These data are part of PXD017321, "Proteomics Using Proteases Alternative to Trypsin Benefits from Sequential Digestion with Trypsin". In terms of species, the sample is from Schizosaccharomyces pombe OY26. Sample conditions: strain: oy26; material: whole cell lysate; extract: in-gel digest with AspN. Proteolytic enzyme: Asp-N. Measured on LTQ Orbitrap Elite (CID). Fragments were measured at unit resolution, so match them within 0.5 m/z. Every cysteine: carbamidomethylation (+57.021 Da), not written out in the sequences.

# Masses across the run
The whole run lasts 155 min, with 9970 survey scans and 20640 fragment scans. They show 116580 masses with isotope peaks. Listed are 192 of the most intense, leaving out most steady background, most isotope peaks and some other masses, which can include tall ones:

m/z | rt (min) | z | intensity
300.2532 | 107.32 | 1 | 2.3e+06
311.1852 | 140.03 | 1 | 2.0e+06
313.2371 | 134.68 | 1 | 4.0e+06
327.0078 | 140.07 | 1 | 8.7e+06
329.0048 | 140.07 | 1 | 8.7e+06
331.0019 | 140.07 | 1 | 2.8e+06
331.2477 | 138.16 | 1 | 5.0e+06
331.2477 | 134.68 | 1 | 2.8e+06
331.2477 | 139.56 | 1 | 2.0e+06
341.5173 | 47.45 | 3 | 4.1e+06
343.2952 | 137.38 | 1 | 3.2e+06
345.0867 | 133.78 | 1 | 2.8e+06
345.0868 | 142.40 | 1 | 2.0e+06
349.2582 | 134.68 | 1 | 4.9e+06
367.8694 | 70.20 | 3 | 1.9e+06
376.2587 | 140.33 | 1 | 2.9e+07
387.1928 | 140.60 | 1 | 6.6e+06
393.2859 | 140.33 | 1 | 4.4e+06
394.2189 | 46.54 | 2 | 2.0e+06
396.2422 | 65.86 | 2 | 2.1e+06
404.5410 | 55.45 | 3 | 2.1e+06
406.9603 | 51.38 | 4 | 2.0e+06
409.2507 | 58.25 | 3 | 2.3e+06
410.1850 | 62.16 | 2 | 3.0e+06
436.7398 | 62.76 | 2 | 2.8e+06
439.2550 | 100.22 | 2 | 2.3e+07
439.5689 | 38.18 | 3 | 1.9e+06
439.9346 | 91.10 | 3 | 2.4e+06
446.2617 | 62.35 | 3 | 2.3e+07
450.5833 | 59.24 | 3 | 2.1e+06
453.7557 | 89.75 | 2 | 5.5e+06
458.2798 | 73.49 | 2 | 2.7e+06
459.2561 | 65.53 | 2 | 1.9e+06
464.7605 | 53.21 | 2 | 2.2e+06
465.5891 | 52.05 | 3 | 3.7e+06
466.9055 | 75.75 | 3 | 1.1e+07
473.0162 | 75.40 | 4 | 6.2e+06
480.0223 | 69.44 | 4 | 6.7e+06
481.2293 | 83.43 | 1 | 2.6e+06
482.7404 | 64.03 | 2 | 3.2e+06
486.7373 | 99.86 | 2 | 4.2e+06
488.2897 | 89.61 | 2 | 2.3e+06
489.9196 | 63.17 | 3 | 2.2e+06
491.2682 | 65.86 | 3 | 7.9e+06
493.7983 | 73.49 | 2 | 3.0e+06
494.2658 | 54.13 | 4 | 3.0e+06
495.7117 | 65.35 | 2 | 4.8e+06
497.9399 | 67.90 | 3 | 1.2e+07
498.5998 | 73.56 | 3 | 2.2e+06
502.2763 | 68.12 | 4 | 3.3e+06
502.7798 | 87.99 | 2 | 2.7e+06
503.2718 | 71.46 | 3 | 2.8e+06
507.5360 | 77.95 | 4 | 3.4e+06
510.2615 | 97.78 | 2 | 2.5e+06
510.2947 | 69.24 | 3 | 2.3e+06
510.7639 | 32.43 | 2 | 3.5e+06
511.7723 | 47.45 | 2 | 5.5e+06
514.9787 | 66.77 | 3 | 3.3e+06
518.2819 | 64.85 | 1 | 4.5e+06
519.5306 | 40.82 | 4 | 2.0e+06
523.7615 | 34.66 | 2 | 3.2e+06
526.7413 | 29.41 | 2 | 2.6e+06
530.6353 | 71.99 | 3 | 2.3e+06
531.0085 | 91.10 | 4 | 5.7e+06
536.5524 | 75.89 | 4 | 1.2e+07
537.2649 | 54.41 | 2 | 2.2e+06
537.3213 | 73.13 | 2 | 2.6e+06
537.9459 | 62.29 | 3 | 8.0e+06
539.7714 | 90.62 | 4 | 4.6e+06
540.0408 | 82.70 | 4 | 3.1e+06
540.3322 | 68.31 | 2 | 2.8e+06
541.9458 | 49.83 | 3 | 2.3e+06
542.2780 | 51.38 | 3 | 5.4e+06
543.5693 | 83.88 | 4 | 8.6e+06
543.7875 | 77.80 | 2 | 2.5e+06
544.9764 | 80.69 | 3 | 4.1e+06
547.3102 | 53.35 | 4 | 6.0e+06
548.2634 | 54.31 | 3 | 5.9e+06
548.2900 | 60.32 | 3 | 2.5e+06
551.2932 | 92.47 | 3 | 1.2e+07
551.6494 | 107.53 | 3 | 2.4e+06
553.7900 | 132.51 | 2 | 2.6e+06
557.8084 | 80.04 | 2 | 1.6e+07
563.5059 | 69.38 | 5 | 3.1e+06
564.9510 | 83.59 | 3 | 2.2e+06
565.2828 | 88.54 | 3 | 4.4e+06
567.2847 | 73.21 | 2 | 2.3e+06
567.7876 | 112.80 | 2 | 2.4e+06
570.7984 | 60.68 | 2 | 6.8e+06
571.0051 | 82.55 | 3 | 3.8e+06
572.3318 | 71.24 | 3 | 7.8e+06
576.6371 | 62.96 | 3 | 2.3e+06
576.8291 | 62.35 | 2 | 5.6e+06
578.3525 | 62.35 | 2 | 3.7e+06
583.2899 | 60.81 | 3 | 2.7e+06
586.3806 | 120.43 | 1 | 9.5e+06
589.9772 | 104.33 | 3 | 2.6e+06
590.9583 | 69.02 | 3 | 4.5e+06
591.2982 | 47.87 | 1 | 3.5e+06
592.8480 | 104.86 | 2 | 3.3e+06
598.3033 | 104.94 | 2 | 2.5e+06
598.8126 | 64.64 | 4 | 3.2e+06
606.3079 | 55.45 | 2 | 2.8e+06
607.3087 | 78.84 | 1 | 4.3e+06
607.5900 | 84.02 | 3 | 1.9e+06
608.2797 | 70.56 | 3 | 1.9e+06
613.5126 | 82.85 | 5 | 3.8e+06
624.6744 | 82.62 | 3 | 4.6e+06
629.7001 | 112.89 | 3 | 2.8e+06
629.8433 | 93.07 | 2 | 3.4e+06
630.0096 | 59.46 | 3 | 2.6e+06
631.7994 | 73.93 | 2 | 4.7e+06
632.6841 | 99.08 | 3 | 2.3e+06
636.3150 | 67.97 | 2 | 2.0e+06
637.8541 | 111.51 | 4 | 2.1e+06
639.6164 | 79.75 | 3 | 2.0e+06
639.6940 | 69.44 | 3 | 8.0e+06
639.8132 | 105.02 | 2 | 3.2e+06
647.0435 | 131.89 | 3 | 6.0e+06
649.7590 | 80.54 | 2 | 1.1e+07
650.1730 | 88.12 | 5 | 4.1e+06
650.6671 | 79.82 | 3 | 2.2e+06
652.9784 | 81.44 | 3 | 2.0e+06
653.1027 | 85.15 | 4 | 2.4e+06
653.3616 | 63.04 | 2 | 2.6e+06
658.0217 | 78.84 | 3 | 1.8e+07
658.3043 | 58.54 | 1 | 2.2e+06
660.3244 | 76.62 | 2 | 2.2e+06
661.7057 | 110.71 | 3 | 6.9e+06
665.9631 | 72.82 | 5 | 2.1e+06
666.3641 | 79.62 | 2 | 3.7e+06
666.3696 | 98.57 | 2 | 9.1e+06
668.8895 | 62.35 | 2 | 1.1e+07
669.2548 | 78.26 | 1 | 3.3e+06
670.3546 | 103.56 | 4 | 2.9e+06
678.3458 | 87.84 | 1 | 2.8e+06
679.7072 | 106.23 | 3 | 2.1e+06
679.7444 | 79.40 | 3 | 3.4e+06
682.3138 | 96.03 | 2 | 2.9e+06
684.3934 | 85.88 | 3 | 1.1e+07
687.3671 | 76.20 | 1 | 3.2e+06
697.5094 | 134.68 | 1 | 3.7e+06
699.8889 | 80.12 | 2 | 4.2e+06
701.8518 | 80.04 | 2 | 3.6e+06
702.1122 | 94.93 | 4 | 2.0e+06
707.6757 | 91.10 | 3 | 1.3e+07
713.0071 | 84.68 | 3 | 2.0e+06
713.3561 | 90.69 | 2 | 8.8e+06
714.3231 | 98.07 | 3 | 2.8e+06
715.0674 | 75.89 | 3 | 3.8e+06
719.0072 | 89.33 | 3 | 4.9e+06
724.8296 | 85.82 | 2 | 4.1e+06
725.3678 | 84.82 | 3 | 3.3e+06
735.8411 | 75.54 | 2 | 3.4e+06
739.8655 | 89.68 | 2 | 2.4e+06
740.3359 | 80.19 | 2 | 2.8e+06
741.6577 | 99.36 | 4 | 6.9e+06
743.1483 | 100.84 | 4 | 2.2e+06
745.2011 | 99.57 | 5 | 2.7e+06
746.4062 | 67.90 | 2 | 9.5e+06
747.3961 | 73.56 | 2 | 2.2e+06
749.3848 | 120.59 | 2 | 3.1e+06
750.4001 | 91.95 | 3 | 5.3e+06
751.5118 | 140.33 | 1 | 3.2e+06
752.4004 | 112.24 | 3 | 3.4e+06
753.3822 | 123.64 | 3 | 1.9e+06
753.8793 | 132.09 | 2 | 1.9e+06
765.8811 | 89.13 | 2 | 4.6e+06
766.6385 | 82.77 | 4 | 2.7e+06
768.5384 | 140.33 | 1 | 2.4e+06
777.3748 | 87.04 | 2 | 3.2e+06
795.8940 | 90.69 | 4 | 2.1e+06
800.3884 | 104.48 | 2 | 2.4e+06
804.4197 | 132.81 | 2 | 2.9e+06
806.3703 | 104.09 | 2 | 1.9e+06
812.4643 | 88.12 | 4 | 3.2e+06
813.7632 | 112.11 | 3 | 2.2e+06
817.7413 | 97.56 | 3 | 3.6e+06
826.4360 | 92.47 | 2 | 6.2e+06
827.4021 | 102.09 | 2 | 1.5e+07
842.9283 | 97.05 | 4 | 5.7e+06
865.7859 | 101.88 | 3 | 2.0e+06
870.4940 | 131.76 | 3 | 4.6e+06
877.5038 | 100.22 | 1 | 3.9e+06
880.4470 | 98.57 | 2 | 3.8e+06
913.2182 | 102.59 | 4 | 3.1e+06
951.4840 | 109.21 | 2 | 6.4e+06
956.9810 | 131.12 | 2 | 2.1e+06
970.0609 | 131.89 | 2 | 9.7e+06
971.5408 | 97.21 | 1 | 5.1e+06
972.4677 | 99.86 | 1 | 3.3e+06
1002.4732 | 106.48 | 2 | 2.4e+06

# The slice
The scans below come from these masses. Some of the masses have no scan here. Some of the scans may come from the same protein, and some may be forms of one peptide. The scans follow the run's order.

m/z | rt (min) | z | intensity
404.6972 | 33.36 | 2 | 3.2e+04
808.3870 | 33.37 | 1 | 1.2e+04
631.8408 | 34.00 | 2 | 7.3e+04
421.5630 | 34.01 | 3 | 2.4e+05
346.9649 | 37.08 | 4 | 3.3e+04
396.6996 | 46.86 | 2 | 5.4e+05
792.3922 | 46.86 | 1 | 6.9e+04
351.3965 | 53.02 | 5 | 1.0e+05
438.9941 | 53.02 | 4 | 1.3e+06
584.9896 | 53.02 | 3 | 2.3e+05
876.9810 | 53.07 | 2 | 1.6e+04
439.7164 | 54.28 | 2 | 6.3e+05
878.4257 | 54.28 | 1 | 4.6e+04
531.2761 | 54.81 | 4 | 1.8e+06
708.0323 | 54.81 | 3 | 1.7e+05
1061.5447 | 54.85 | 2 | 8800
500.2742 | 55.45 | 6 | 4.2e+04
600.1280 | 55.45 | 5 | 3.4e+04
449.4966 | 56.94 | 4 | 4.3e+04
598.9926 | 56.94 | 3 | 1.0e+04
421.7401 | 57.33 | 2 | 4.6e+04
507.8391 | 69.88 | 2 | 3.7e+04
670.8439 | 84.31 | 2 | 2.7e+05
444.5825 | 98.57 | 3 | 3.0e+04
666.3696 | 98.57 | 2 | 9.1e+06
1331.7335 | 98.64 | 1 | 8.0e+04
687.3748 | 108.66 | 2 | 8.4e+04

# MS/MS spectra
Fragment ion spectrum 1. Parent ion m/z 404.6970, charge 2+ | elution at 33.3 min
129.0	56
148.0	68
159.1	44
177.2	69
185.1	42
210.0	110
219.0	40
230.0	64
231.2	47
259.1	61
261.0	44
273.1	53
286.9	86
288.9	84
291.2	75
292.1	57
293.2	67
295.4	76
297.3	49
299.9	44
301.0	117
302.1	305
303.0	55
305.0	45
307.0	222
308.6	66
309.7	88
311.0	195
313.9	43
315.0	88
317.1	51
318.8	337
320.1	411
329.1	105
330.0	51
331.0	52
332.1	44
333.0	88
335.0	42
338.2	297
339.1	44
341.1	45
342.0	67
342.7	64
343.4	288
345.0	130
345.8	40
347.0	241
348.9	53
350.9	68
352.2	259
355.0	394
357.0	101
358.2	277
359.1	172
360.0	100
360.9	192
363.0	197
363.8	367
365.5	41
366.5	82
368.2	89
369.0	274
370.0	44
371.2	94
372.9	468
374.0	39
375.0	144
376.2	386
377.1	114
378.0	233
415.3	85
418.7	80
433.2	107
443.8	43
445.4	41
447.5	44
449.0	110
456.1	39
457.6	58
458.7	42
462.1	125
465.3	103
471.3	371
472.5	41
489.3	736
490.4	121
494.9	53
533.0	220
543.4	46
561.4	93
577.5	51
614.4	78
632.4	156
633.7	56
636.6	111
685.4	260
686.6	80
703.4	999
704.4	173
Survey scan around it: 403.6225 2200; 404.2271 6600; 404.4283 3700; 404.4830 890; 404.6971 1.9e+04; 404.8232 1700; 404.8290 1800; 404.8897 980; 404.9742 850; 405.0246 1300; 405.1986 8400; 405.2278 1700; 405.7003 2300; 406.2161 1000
Peaks accounted for: y2-H2O (159.1), y2 (177.2), b3-H2O (302.1), y6 2+ (318.8), b3 (320.1), y4 (376.2), y4 iso1 (377.1), b4-H2O (415.3), b4 (433.2), y5 (489.3), y5 iso1 (490.4), b5 (561.4), b6-H2O (614.4), b6 (632.4), b7-H2O (685.4), b7-H2O iso1 (686.6), b7 (703.4), b7 iso1 (704.4)
Likeliest peptide: DGM[+15.9949]LKAAS
Reliability: 0.99
From: NAD-dependent malic enzyme (mae2, P40375)

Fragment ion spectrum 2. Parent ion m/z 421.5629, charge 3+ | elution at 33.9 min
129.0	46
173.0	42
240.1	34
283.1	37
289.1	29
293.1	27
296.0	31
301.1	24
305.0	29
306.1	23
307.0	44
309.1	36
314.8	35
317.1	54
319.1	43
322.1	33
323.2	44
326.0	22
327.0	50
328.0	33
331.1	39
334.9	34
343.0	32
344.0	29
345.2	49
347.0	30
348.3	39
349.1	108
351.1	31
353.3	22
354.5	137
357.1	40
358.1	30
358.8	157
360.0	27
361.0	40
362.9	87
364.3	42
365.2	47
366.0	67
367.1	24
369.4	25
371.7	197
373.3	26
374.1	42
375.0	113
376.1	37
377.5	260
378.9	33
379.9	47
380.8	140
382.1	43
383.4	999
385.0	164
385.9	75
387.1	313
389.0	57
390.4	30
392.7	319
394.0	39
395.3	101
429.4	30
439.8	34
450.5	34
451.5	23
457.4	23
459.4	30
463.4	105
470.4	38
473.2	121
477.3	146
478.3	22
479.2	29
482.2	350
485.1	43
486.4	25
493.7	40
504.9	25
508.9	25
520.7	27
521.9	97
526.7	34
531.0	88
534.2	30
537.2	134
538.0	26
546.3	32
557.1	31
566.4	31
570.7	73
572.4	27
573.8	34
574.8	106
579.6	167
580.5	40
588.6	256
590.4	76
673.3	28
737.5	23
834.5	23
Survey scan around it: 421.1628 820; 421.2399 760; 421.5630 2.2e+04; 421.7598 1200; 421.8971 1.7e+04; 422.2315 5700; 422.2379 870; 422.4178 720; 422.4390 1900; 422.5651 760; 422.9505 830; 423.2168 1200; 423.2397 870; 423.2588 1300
Peaks accounted for: b3 (301.1), y3 (349.1), y10 3+ (383.4), b7-H2O 2+ (385.0), y4 (477.3), y4 iso1 (478.3), y8 2+ (482.2), b9 2+ (521.9), y10 2+ (574.8), b10 2+ (579.6), y5 (590.4), b6 (673.3), y6 (737.5), y7 (834.5)
Likeliest peptide: DGQKPFLKKDS
Reliability: 0.99
From: NAD-dependent malic enzyme (mae2, P40375)

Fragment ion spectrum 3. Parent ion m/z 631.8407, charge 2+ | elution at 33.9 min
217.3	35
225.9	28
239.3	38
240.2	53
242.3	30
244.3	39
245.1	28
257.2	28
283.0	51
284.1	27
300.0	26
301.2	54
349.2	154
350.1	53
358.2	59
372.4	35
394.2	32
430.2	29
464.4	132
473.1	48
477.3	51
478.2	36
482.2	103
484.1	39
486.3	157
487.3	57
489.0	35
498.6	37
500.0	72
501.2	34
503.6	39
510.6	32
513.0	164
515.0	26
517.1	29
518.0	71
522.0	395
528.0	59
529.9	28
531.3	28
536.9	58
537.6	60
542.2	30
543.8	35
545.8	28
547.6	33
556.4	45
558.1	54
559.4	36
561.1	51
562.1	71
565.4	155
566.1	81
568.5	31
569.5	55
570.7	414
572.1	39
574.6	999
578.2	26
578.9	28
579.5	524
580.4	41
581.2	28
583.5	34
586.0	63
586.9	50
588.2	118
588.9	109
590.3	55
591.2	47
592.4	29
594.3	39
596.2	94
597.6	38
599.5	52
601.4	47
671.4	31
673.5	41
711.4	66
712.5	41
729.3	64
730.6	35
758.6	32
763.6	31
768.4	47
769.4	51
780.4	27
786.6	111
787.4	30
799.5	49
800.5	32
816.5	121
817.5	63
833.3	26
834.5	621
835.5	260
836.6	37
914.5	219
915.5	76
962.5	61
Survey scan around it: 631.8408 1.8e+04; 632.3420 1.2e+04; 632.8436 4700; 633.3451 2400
The same neutral mass as scan 2, at another charge and at about the same time. The peaks in common include that scan's b9 2+, b10 2+, y3, y4, y5, y7, y8 2+ and y10 2+.
Peaks accounted for: b3-H2O (283.0), b3 (301.2), y3 (349.2), y3 iso1 (350.1), y4 (477.3), y8 2+ (482.2), b9 2+ (522.0), y10-H2O 2+ (565.4), y10 2+ (574.6), b10 2+ (579.5), y5 (590.3), b7-H2O (768.4), b7-NH3 (769.4), b7 (786.6), b7 iso1 (787.4), y7-H2O (816.5), y7 (834.5), y7 iso1 (835.5), b8 (914.5), b8 iso1 (915.5), y8 (962.5)
Likeliest peptide: DGQKPFLKKDS
Reliability: 0.99
From: NAD-dependent malic enzyme (mae2, P40375)

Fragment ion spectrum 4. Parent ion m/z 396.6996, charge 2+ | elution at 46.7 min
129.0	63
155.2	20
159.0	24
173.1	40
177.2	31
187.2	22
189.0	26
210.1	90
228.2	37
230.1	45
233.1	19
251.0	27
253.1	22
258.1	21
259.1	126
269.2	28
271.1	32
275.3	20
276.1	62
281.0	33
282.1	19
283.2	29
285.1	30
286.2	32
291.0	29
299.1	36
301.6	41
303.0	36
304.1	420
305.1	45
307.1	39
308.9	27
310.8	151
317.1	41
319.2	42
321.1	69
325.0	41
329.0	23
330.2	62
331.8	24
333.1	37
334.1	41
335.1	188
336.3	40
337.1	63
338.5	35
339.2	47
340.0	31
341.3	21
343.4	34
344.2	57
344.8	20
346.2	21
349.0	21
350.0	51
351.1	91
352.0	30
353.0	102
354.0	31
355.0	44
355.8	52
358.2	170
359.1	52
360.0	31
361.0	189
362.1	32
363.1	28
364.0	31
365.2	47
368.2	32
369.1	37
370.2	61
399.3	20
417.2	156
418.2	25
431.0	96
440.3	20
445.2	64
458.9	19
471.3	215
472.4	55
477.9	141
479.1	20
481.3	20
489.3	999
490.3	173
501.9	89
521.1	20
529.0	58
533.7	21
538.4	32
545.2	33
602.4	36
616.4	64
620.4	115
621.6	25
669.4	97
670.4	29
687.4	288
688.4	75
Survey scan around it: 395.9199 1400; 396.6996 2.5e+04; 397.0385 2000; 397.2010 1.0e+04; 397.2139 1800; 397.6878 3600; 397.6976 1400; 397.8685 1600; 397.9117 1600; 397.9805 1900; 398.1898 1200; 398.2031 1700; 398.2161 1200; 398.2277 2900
Compared with scan 1, this peptide measures about 15.99 Da lighter. The peaks in common include scan 1's y5. Shifted by that mass, divided by the ion's charge: scan 1's b3 to 304.1, b4 to 417.2, b6 to 616.4, b7 to 687.4, y6 2+ to 310.8.
Peaks accounted for: b2 (173.1), a3 (276.1), b3 (304.1), y6 2+ (310.8), y4-H2O (358.2), b4 (417.2), b4 iso1 (418.2), y5-H2O (471.3), y5 (489.3), y5 iso1 (490.3), y6-H2O (602.4), b6 (616.4), y6 (620.4), b7-H2O (669.4), b7 (687.4), b7 iso1 (688.4)
Likeliest peptide: DGMLKAAS
Reliability: 0.99
From: NAD-dependent malic enzyme (mae2, P40375)

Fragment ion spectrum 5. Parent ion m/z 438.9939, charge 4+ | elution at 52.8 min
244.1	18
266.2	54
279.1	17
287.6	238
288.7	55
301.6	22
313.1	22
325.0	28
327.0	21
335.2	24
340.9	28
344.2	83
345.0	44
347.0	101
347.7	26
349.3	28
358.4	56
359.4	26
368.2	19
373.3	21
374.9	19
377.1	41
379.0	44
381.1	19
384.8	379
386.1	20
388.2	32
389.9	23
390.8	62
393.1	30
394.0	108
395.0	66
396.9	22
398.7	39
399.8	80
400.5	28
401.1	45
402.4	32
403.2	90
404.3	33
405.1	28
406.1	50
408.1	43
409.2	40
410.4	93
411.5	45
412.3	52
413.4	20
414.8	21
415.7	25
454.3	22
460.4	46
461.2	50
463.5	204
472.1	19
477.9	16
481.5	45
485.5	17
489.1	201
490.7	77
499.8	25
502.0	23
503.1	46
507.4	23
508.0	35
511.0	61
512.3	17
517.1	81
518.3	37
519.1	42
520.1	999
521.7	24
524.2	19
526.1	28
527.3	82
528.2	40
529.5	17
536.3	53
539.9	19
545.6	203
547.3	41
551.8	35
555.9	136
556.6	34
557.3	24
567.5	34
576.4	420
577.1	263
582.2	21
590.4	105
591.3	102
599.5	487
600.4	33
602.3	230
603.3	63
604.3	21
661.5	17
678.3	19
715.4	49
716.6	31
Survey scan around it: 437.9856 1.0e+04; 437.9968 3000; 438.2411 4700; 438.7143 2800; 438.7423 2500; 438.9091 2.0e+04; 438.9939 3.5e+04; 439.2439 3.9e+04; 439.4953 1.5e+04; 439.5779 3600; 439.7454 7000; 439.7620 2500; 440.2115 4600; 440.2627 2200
Peaks accounted for: y9 3+ (347.0), y10 3+ (384.8), y8 2+ (463.5), b4 (489.1), y9 2+ (520.1), b14 3+ (545.6), y10 2+ (576.4), b5 (602.3), b5 iso1 (603.3), b6 (715.4)
Likeliest peptide: DRCGLLLERHAKIAT
Reliability: 0.99
From: NAD-dependent malic enzyme (mae2, P40375)

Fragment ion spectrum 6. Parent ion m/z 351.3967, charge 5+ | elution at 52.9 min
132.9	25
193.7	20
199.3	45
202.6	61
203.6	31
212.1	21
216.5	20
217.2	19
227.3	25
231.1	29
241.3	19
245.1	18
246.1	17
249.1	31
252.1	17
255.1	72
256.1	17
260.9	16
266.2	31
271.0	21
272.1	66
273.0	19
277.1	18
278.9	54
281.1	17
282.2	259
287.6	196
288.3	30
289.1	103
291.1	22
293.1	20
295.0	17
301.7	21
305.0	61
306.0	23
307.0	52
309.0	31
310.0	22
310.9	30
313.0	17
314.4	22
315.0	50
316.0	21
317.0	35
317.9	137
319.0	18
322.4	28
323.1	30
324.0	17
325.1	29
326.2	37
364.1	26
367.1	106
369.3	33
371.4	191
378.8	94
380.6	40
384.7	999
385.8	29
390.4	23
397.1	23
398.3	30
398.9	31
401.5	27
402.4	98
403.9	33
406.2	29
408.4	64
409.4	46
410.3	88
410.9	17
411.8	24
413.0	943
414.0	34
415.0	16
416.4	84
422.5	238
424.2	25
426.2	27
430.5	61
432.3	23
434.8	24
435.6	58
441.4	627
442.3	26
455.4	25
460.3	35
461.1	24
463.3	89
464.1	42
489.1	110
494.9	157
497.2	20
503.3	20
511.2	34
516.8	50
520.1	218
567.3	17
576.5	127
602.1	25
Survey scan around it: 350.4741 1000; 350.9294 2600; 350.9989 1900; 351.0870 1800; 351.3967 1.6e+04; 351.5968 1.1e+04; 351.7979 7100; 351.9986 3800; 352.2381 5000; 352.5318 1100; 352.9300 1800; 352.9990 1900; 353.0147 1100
The same neutral mass as scan 5, at another charge and at about the same time. Shared peaks include that scan's b4, y8 2+, y9 2+, y10 2+ and y10 3+.
Peaks accounted for: b2 (272.1), y10 3+ (384.7), y11 3+ (422.5), y12 3+ or b11 3+ (441.4), y8 2+ (463.3), b4 (489.1), y13 3+ (494.9), y9 2+ (520.1), y10 2+ (576.5)
Likeliest peptide: DRCGLLLERHAKIAT
Reliability: 0.99
From: NAD-dependent malic enzyme (mae2, P40375)

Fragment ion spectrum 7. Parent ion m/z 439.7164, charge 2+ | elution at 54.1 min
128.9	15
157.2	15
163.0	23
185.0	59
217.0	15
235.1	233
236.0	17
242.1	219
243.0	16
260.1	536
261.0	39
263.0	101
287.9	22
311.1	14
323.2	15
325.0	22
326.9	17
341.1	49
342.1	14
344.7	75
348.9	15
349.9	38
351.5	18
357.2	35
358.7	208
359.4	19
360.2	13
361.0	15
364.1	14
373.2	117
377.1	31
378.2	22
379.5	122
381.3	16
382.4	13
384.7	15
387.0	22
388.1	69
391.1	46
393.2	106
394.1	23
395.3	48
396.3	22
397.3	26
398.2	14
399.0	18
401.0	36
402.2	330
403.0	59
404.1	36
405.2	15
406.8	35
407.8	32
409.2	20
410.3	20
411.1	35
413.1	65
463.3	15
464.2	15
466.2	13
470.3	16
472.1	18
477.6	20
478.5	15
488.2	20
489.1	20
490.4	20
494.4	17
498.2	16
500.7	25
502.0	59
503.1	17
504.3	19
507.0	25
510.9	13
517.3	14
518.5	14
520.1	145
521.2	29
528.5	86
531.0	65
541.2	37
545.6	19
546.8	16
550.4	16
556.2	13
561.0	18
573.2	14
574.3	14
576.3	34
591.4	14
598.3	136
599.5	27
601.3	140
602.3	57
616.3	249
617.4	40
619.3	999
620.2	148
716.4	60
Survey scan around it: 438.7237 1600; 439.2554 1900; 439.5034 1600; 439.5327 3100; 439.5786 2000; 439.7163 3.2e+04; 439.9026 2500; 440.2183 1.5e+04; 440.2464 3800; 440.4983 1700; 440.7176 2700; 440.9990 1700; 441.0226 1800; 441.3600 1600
Peaks accounted for: y2 (163.0), a2 (235.1), y3-H2O (242.1), y3 (260.1), b2 (263.0), y4-H2O (341.1), b6 2+ (358.7), b3-H2O or y7-H2O 2+ (373.2), b3 (391.1), b7 2+ (402.2), y5 (488.2), b4 (520.1), b4 iso1 (521.2), y6-H2O (598.3), y6-H2O iso1 (599.5), b5-H2O (601.3), y6 (616.3), y6 iso1 (617.4), b5 (619.3), b5 iso1 (620.2), b6 (716.4)
Likeliest peptide: DFKEVPSG
Reliability: 0.99
From: NAD-dependent malic enzyme (mae2, P40375)

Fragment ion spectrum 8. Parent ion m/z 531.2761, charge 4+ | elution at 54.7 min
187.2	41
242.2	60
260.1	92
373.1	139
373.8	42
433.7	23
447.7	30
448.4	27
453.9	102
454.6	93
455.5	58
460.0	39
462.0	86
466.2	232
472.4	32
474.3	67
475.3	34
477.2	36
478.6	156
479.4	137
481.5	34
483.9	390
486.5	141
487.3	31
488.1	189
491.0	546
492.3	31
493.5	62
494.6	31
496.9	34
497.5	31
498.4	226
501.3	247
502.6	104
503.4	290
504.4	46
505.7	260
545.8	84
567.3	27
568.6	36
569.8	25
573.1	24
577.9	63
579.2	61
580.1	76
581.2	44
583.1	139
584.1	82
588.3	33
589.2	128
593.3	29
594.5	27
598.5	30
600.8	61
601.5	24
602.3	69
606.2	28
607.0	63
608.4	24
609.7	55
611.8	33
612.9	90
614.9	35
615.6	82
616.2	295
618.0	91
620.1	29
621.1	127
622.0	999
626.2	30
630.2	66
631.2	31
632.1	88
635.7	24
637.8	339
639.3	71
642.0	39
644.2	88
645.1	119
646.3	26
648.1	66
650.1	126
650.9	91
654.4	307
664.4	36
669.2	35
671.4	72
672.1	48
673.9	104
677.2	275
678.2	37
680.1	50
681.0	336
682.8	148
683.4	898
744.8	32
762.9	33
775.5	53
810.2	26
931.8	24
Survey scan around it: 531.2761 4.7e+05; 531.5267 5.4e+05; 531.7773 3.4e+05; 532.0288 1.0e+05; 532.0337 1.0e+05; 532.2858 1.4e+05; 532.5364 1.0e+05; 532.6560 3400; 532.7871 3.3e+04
Relative to scan 7, the neutral mass is about 1243.66 Da heavier. Recurring here: scan 7's y3, y5 and y6.
Peaks accounted for: y3 (260.1), y5 (488.1), b14 3+ (545.8), y6 (616.2), b16 3+ (622.0), y17 3+ (650.9), b17 3+ (654.4), b18 3+ (683.4)
Likeliest peptide: DGQKPFLKKDSDFKEVPSG
Reliability: 0.98
From: NAD-dependent malic enzyme (mae2, P40375)

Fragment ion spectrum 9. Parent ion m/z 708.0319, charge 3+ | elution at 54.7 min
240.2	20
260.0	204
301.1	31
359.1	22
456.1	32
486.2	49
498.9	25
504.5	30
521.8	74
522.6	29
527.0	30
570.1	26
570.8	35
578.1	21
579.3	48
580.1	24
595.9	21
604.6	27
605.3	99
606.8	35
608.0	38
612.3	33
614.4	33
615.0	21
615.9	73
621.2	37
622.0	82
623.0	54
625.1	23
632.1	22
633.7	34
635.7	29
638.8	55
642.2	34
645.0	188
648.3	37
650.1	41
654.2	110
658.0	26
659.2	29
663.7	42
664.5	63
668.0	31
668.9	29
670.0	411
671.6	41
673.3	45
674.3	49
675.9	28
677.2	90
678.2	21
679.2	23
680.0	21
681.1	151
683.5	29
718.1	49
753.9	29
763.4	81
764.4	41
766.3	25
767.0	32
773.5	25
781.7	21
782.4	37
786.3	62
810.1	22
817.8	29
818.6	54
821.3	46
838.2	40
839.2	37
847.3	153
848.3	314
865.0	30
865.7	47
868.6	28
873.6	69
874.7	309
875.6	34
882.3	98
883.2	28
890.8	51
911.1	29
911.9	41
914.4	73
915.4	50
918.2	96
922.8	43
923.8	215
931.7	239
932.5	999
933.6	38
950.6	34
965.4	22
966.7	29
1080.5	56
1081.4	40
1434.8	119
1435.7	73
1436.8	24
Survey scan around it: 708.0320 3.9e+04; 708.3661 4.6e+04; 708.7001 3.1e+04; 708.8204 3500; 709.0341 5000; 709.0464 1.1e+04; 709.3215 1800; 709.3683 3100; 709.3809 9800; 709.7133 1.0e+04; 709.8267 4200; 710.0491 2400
Relative to scan 2, this peptide measures about 859.41 Da heavier. The peaks in common include scan 2's b3, b6, b9 2+ and b10 2+. Shifted by that mass, divided by the ion's charge: that scan's y10 3+ to 670.0 (y18 3+ here).
Peaks accounted for: y3 (260.0), b3 (301.1), y4 (359.1), b9 2+ (521.8), b10 2+ (579.3), y11 2+ (605.3), b17 3+ (654.2), y18 3+ (670.0), b6 (673.3), b18-H2O 3+ or b18-NH3 3+ (677.2), b13 2+ (753.9), y7 (763.4), y7 iso1 (764.4), b7 (786.3), b14 2+ (817.8), y15 2+ (847.3), b15 2+ (882.3), b8 (914.4), b8 iso1 (915.4), b16 2+ (931.7), y9 (965.4), y10 (1080.5), y10 iso1 (1081.4)
Likeliest peptide: DGQKPFLKKDSDFKEVPSG
Reliability: 0.99
From: NAD-dependent malic enzyme (mae2, P40375)

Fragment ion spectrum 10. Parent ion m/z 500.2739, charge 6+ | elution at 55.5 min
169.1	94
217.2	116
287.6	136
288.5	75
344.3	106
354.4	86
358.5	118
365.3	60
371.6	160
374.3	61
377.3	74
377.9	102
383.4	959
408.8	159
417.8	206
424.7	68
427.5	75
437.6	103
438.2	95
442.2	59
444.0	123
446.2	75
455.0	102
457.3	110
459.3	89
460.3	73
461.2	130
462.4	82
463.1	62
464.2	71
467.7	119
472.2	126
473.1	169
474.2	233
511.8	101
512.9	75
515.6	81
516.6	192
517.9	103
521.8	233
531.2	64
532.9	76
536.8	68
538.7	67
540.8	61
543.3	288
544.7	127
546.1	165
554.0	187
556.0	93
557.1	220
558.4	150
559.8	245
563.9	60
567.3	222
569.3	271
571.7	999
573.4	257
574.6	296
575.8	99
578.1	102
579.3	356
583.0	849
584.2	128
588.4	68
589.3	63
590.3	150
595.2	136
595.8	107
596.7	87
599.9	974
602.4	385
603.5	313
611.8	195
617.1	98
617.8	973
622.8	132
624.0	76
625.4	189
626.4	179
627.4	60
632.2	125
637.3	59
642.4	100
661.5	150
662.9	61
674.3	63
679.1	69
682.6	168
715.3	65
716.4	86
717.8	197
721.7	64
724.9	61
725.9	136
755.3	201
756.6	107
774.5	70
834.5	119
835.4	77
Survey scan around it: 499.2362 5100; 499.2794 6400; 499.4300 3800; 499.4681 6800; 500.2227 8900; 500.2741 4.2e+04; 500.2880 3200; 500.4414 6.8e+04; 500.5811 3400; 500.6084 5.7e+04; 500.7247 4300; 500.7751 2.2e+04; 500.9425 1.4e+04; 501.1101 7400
Peaks accounted for: b15 3+ (579.3), y16 3+ (583.0), y5 (590.3), b5 (602.4), b16 3+ (617.8), b11 2+ (661.5), b6 (715.3), y14 2+ (774.5), y7 (834.5), y7 iso1 (835.4)
Likeliest peptide: DRCGLLLERHAKIATDGQKPFLKKDS
Reliability: 0.99
From: NAD-dependent malic enzyme (mae2, P40375)

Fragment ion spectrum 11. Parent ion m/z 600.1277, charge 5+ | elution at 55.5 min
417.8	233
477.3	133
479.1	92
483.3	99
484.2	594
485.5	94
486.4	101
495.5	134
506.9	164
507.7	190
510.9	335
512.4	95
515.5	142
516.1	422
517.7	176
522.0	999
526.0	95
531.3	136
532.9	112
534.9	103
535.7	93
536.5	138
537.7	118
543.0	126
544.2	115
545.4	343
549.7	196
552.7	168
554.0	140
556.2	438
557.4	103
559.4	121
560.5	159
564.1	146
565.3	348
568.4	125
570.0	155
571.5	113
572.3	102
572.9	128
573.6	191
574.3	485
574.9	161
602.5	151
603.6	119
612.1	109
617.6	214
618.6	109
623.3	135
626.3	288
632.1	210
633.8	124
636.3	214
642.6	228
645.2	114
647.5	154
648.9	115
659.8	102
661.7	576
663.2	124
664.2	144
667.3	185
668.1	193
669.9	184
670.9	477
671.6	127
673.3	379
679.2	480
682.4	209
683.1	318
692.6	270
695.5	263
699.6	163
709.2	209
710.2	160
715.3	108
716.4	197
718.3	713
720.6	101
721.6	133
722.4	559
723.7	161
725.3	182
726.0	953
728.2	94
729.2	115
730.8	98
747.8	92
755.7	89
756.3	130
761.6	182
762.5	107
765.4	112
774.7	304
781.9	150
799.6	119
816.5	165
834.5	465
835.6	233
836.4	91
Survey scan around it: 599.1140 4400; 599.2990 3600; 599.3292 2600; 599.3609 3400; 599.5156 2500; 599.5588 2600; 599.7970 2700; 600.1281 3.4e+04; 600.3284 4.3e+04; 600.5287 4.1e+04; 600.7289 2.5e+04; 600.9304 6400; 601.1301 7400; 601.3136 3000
Same neutral mass as scan 10, in a different charge state and at about the same time. Shared peaks include scan 10's b6, y7 and y14 2+.
Peaks accounted for: y4 (477.3), b13 3+ (522.0), b18 3+ (679.2), b6 (715.3), y13 2+ (718.3), y14 2+ (774.7), y7 (834.5), y7 iso1 (835.6)
Likeliest peptide: DRCGLLLERHAKIATDGQKPFLKKDS
Reliability: 0.99
From: NAD-dependent malic enzyme (mae2, P40375)

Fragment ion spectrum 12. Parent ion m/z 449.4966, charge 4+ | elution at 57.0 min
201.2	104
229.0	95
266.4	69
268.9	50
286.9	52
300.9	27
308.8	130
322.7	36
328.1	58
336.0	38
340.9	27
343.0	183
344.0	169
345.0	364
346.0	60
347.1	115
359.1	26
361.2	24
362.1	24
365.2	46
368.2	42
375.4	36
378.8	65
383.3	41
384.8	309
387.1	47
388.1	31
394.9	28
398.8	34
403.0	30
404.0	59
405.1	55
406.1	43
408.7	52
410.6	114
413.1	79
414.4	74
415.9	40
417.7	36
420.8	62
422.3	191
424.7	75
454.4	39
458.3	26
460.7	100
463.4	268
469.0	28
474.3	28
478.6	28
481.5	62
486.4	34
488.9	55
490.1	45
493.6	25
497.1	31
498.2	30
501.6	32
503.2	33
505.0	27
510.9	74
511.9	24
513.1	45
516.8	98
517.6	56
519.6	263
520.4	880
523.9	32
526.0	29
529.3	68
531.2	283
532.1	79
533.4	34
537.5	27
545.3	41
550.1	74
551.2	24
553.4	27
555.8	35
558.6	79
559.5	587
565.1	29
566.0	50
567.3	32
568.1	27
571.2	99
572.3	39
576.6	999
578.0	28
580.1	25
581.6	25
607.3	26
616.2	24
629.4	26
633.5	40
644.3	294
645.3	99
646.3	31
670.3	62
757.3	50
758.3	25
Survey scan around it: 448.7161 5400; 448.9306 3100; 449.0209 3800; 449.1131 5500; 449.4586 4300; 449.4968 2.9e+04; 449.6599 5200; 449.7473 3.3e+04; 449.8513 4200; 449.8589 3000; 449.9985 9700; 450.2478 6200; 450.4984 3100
Relative to scan 6, this peptide measures about 42.01 Da heavier. Recurring here: that scan's y8 2+, y10 2+, y10 3+ and y11 3+. Moved by the same mass: scan 6's b4 to 531.2.
Peaks accounted for: y9 3+ (347.1), y10 3+ (384.8), y11 3+ (422.3), y8 2+ (463.4), b3 (474.3), b4 (531.2), b4 iso1 (532.1), b14 3+ (559.5), y10 2+ (576.6), b5 (644.3), b5 iso1 (645.3), b6 (757.3), b6 iso1 (758.3)
Likeliest peptide: [+42.0106]-DRCGLLLERHAKIAT
Reliability: 0.99
From: NAD-dependent malic enzyme (mae2, P40375)

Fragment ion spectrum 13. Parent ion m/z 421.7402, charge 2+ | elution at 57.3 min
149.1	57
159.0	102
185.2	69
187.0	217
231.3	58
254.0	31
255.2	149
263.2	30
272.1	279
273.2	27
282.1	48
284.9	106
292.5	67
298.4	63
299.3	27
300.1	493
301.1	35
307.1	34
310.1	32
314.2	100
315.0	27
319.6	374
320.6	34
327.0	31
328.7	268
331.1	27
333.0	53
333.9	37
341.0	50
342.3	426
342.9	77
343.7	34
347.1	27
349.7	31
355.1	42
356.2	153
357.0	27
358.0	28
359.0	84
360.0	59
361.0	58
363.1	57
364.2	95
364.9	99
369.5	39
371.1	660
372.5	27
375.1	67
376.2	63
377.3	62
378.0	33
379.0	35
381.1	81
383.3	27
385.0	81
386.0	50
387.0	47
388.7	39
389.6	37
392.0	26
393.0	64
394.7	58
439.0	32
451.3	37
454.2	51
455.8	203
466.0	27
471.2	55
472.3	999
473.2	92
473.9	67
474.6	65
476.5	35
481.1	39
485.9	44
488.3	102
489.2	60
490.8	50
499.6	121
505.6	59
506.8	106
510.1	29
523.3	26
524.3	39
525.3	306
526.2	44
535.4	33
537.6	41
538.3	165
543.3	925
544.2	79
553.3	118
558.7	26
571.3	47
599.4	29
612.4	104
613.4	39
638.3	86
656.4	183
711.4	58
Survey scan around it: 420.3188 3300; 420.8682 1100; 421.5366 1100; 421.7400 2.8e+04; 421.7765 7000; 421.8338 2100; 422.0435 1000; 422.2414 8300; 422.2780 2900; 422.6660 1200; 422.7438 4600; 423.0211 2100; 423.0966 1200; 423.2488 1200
Peaks accounted for: a2 (159.0), b2 (187.0), y2 or a3 (272.1), b3-H2O (282.1), b3 (300.1), y6 2+ (328.7), y7 2+ (364.2), b4 or y3 (371.1), y4 (472.3), y4 iso1 (473.2), y5 (543.3), y5 iso1 (544.2), b6-H2O (553.3), b6 (571.3), y6-H2O (638.3), y6 (656.4)
Likeliest peptide: DALATVPR
Reliability: 0.99
From: NAD-dependent malic enzyme (mae2, P40375)

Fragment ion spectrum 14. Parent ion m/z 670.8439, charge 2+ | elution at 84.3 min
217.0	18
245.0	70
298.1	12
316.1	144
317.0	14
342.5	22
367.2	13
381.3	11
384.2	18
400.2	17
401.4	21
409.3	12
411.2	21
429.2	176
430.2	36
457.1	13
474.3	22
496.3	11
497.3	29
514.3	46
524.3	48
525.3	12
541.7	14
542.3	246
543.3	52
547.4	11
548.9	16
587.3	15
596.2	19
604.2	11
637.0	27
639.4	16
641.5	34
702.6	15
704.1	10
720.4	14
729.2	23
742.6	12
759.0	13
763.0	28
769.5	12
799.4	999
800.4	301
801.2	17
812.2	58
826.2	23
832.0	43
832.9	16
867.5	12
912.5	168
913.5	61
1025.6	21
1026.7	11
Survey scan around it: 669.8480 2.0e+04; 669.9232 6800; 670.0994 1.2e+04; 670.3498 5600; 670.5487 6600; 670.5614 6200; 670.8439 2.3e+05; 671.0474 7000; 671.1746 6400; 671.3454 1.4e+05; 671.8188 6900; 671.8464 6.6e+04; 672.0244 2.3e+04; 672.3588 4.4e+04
Peaks accounted for: b2 (245.0), b3 (316.1), a4 (401.4), b4-H2O (411.2), b4 (429.2), b4 iso1 (430.2), y4 (474.3), a5 (514.3), b5-H2O (524.3), b5-H2O iso1 (525.3), b5 (542.3), b5 iso1 (543.3), y7 (799.4), y7 iso1 (800.4), y8 (912.5), y8 iso1 (913.5), y9 (1025.6), y9 iso1 (1026.7)
Likeliest peptide: DEALLPDLNNAR
Reliability: 0.99
From: NAD-dependent malic enzyme (mae2, P40375)

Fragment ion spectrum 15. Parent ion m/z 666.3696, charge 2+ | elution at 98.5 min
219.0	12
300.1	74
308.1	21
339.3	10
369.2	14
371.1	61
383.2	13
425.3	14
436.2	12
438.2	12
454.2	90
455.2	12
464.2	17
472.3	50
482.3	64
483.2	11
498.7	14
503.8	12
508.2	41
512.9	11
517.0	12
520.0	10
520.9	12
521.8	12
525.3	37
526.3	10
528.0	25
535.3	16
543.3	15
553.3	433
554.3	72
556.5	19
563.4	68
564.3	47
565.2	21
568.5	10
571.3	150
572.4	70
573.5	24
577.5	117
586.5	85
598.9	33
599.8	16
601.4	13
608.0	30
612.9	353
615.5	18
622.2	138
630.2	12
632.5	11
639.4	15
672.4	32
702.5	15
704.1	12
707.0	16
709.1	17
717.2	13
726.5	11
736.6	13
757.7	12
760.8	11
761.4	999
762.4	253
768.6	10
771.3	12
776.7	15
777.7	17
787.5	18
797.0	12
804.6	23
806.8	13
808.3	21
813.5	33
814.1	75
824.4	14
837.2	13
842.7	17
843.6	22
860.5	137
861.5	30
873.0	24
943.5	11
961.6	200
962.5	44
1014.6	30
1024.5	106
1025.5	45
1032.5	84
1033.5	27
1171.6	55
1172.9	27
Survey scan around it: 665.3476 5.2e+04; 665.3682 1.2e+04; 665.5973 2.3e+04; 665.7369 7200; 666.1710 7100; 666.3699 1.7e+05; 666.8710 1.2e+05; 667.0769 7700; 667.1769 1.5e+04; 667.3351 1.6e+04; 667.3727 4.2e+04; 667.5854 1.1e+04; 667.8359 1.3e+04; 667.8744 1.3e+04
Relative to scan 13, the neutral mass is about 489.26 Da heavier. Shared peaks include scan 13's b3 and b6. Moved by the same mass: scan 13's y4 to 961.6 (y9 here), y5 to 1032.5 (y10 here).
Peaks accounted for: b3 (300.1), y3 (308.1), b4 (371.1), b5-H2O (454.2), b5-H2O iso1 (455.2), b5 (472.3), b6-H2O (553.3), b6 (571.3), b6 iso1 (572.4), b11-H2O 2+ (577.5), b11 2+ (586.5), b12-H2O 2+ (612.9), y7 (761.4), y7 iso1 (762.4), y8 (860.5), y8 iso1 (861.5), y9 (961.6), y9 iso1 (962.5), y10-H2O (1014.6), b10 (1024.5), b10 iso1 (1025.5), y10 (1032.5), y10 iso1 (1033.5), b11 (1171.6)
Likeliest peptide: DALATVPRSLFAA
Reliability: 0.99
From: NAD-dependent malic enzyme (mae2, P40375)

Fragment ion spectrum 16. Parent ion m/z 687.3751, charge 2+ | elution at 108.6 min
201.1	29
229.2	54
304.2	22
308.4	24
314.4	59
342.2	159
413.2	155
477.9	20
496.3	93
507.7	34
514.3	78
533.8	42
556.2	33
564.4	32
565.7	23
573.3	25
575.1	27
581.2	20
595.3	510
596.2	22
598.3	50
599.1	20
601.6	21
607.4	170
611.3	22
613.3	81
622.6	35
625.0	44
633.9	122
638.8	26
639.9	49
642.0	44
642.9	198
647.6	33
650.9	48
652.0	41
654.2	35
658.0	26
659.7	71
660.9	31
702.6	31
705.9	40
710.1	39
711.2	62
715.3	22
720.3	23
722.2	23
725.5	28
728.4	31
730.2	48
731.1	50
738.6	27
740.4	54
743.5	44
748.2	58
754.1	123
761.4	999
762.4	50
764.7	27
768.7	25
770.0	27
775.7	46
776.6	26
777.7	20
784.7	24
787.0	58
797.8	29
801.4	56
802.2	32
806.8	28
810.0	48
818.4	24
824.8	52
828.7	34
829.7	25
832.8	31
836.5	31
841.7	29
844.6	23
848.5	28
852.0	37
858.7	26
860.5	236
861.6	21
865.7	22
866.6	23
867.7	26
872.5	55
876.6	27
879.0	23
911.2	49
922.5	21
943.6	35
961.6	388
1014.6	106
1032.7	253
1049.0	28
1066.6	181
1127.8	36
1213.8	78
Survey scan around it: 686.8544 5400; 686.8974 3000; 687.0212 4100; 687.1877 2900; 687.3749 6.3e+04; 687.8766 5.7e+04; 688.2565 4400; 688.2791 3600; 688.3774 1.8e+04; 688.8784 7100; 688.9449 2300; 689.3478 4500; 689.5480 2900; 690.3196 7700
Compared with scan 15, the neutral mass is about 42.01 Da heavier. Recurring here: that scan's y7, y8, y9 and y10. Moved by the same mass: that scan's b3 to 342.2, b4 to 413.2, b5 to 514.3, b6 to 613.3, b10 to 1066.6.
Peaks accounted for: a2 (201.1), b2 (229.2), b3 (342.2), b4 (413.2), b5-H2O (496.3), b5 (514.3), b6-H2O (595.3), b6-H2O iso1 (596.2), b11 2+ (607.4), b6 (613.3), b12-H2O 2+ (633.9), b12 2+ (642.9), y7-H2O (743.5), y7 (761.4), y7 iso1 (762.4), b8-H2O (848.5), y8 (860.5), y8 iso1 (861.6), b8 (866.6), y9-H2O (943.6), y9 (961.6), y10-H2O (1014.6), y10 (1032.7), b10 (1066.6), y11-H2O (1127.8)
Likeliest peptide: [+42.0106]-DALATVPRSLFAA
Reliability: 0.85
From: NAD-dependent malic enzyme (mae2, P40375)

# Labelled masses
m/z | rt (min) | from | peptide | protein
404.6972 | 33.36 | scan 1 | DGM[+15.9949]LKAAS | mae2
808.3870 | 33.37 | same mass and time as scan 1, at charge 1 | DGM[+15.9949]LKAAS | mae2
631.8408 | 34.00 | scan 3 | DGQKPFLKKDS | mae2
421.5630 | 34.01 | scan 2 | DGQKPFLKKDS | mae2
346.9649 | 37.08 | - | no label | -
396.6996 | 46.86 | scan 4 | DGMLKAAS | mae2
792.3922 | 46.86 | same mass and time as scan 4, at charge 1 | DGMLKAAS | mae2
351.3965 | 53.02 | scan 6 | DRCGLLLERHAKIAT | mae2
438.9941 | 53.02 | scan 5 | DRCGLLLERHAKIAT | mae2
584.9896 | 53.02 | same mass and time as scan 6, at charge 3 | DRCGLLLERHAKIAT | mae2
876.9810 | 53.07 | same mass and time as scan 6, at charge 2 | DRCGLLLERHAKIAT | mae2
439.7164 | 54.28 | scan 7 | DFKEVPSG | mae2
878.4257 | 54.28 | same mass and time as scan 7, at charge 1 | DFKEVPSG | mae2
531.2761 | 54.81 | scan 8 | DGQKPFLKKDSDFKEVPSG | mae2
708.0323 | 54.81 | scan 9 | DGQKPFLKKDSDFKEVPSG | mae2
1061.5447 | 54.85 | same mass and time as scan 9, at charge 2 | DGQKPFLKKDSDFKEVPSG | mae2
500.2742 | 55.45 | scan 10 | DRCGLLLERHAKIATDGQKPFLKKDS | mae2
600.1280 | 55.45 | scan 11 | DRCGLLLERHAKIATDGQKPFLKKDS | mae2
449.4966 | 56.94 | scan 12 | [+42.0106]-DRCGLLLERHAKIAT | mae2
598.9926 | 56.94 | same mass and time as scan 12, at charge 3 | [+42.0106]-DRCGLLLERHAKIAT | mae2
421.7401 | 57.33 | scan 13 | DALATVPR | mae2
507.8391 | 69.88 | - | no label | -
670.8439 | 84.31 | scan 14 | DEALLPDLNNAR | mae2
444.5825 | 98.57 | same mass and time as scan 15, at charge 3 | DALATVPRSLFAA | mae2
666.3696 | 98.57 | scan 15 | DALATVPRSLFAA | mae2
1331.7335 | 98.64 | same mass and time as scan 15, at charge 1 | DALATVPRSLFAA | mae2
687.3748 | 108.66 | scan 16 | [+42.0106]-DALATVPRSLFAA | mae2

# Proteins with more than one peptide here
- Scans 1, 2, 3, 4, 5, 6, 7, 8, 9, 10, 11, 12, 13, 14, 15 and 16: 9 peptides of NAD-dependent malic enzyme (mae2, P40375). These scans cover residues 338-371 and 485-517 of its 565 residues.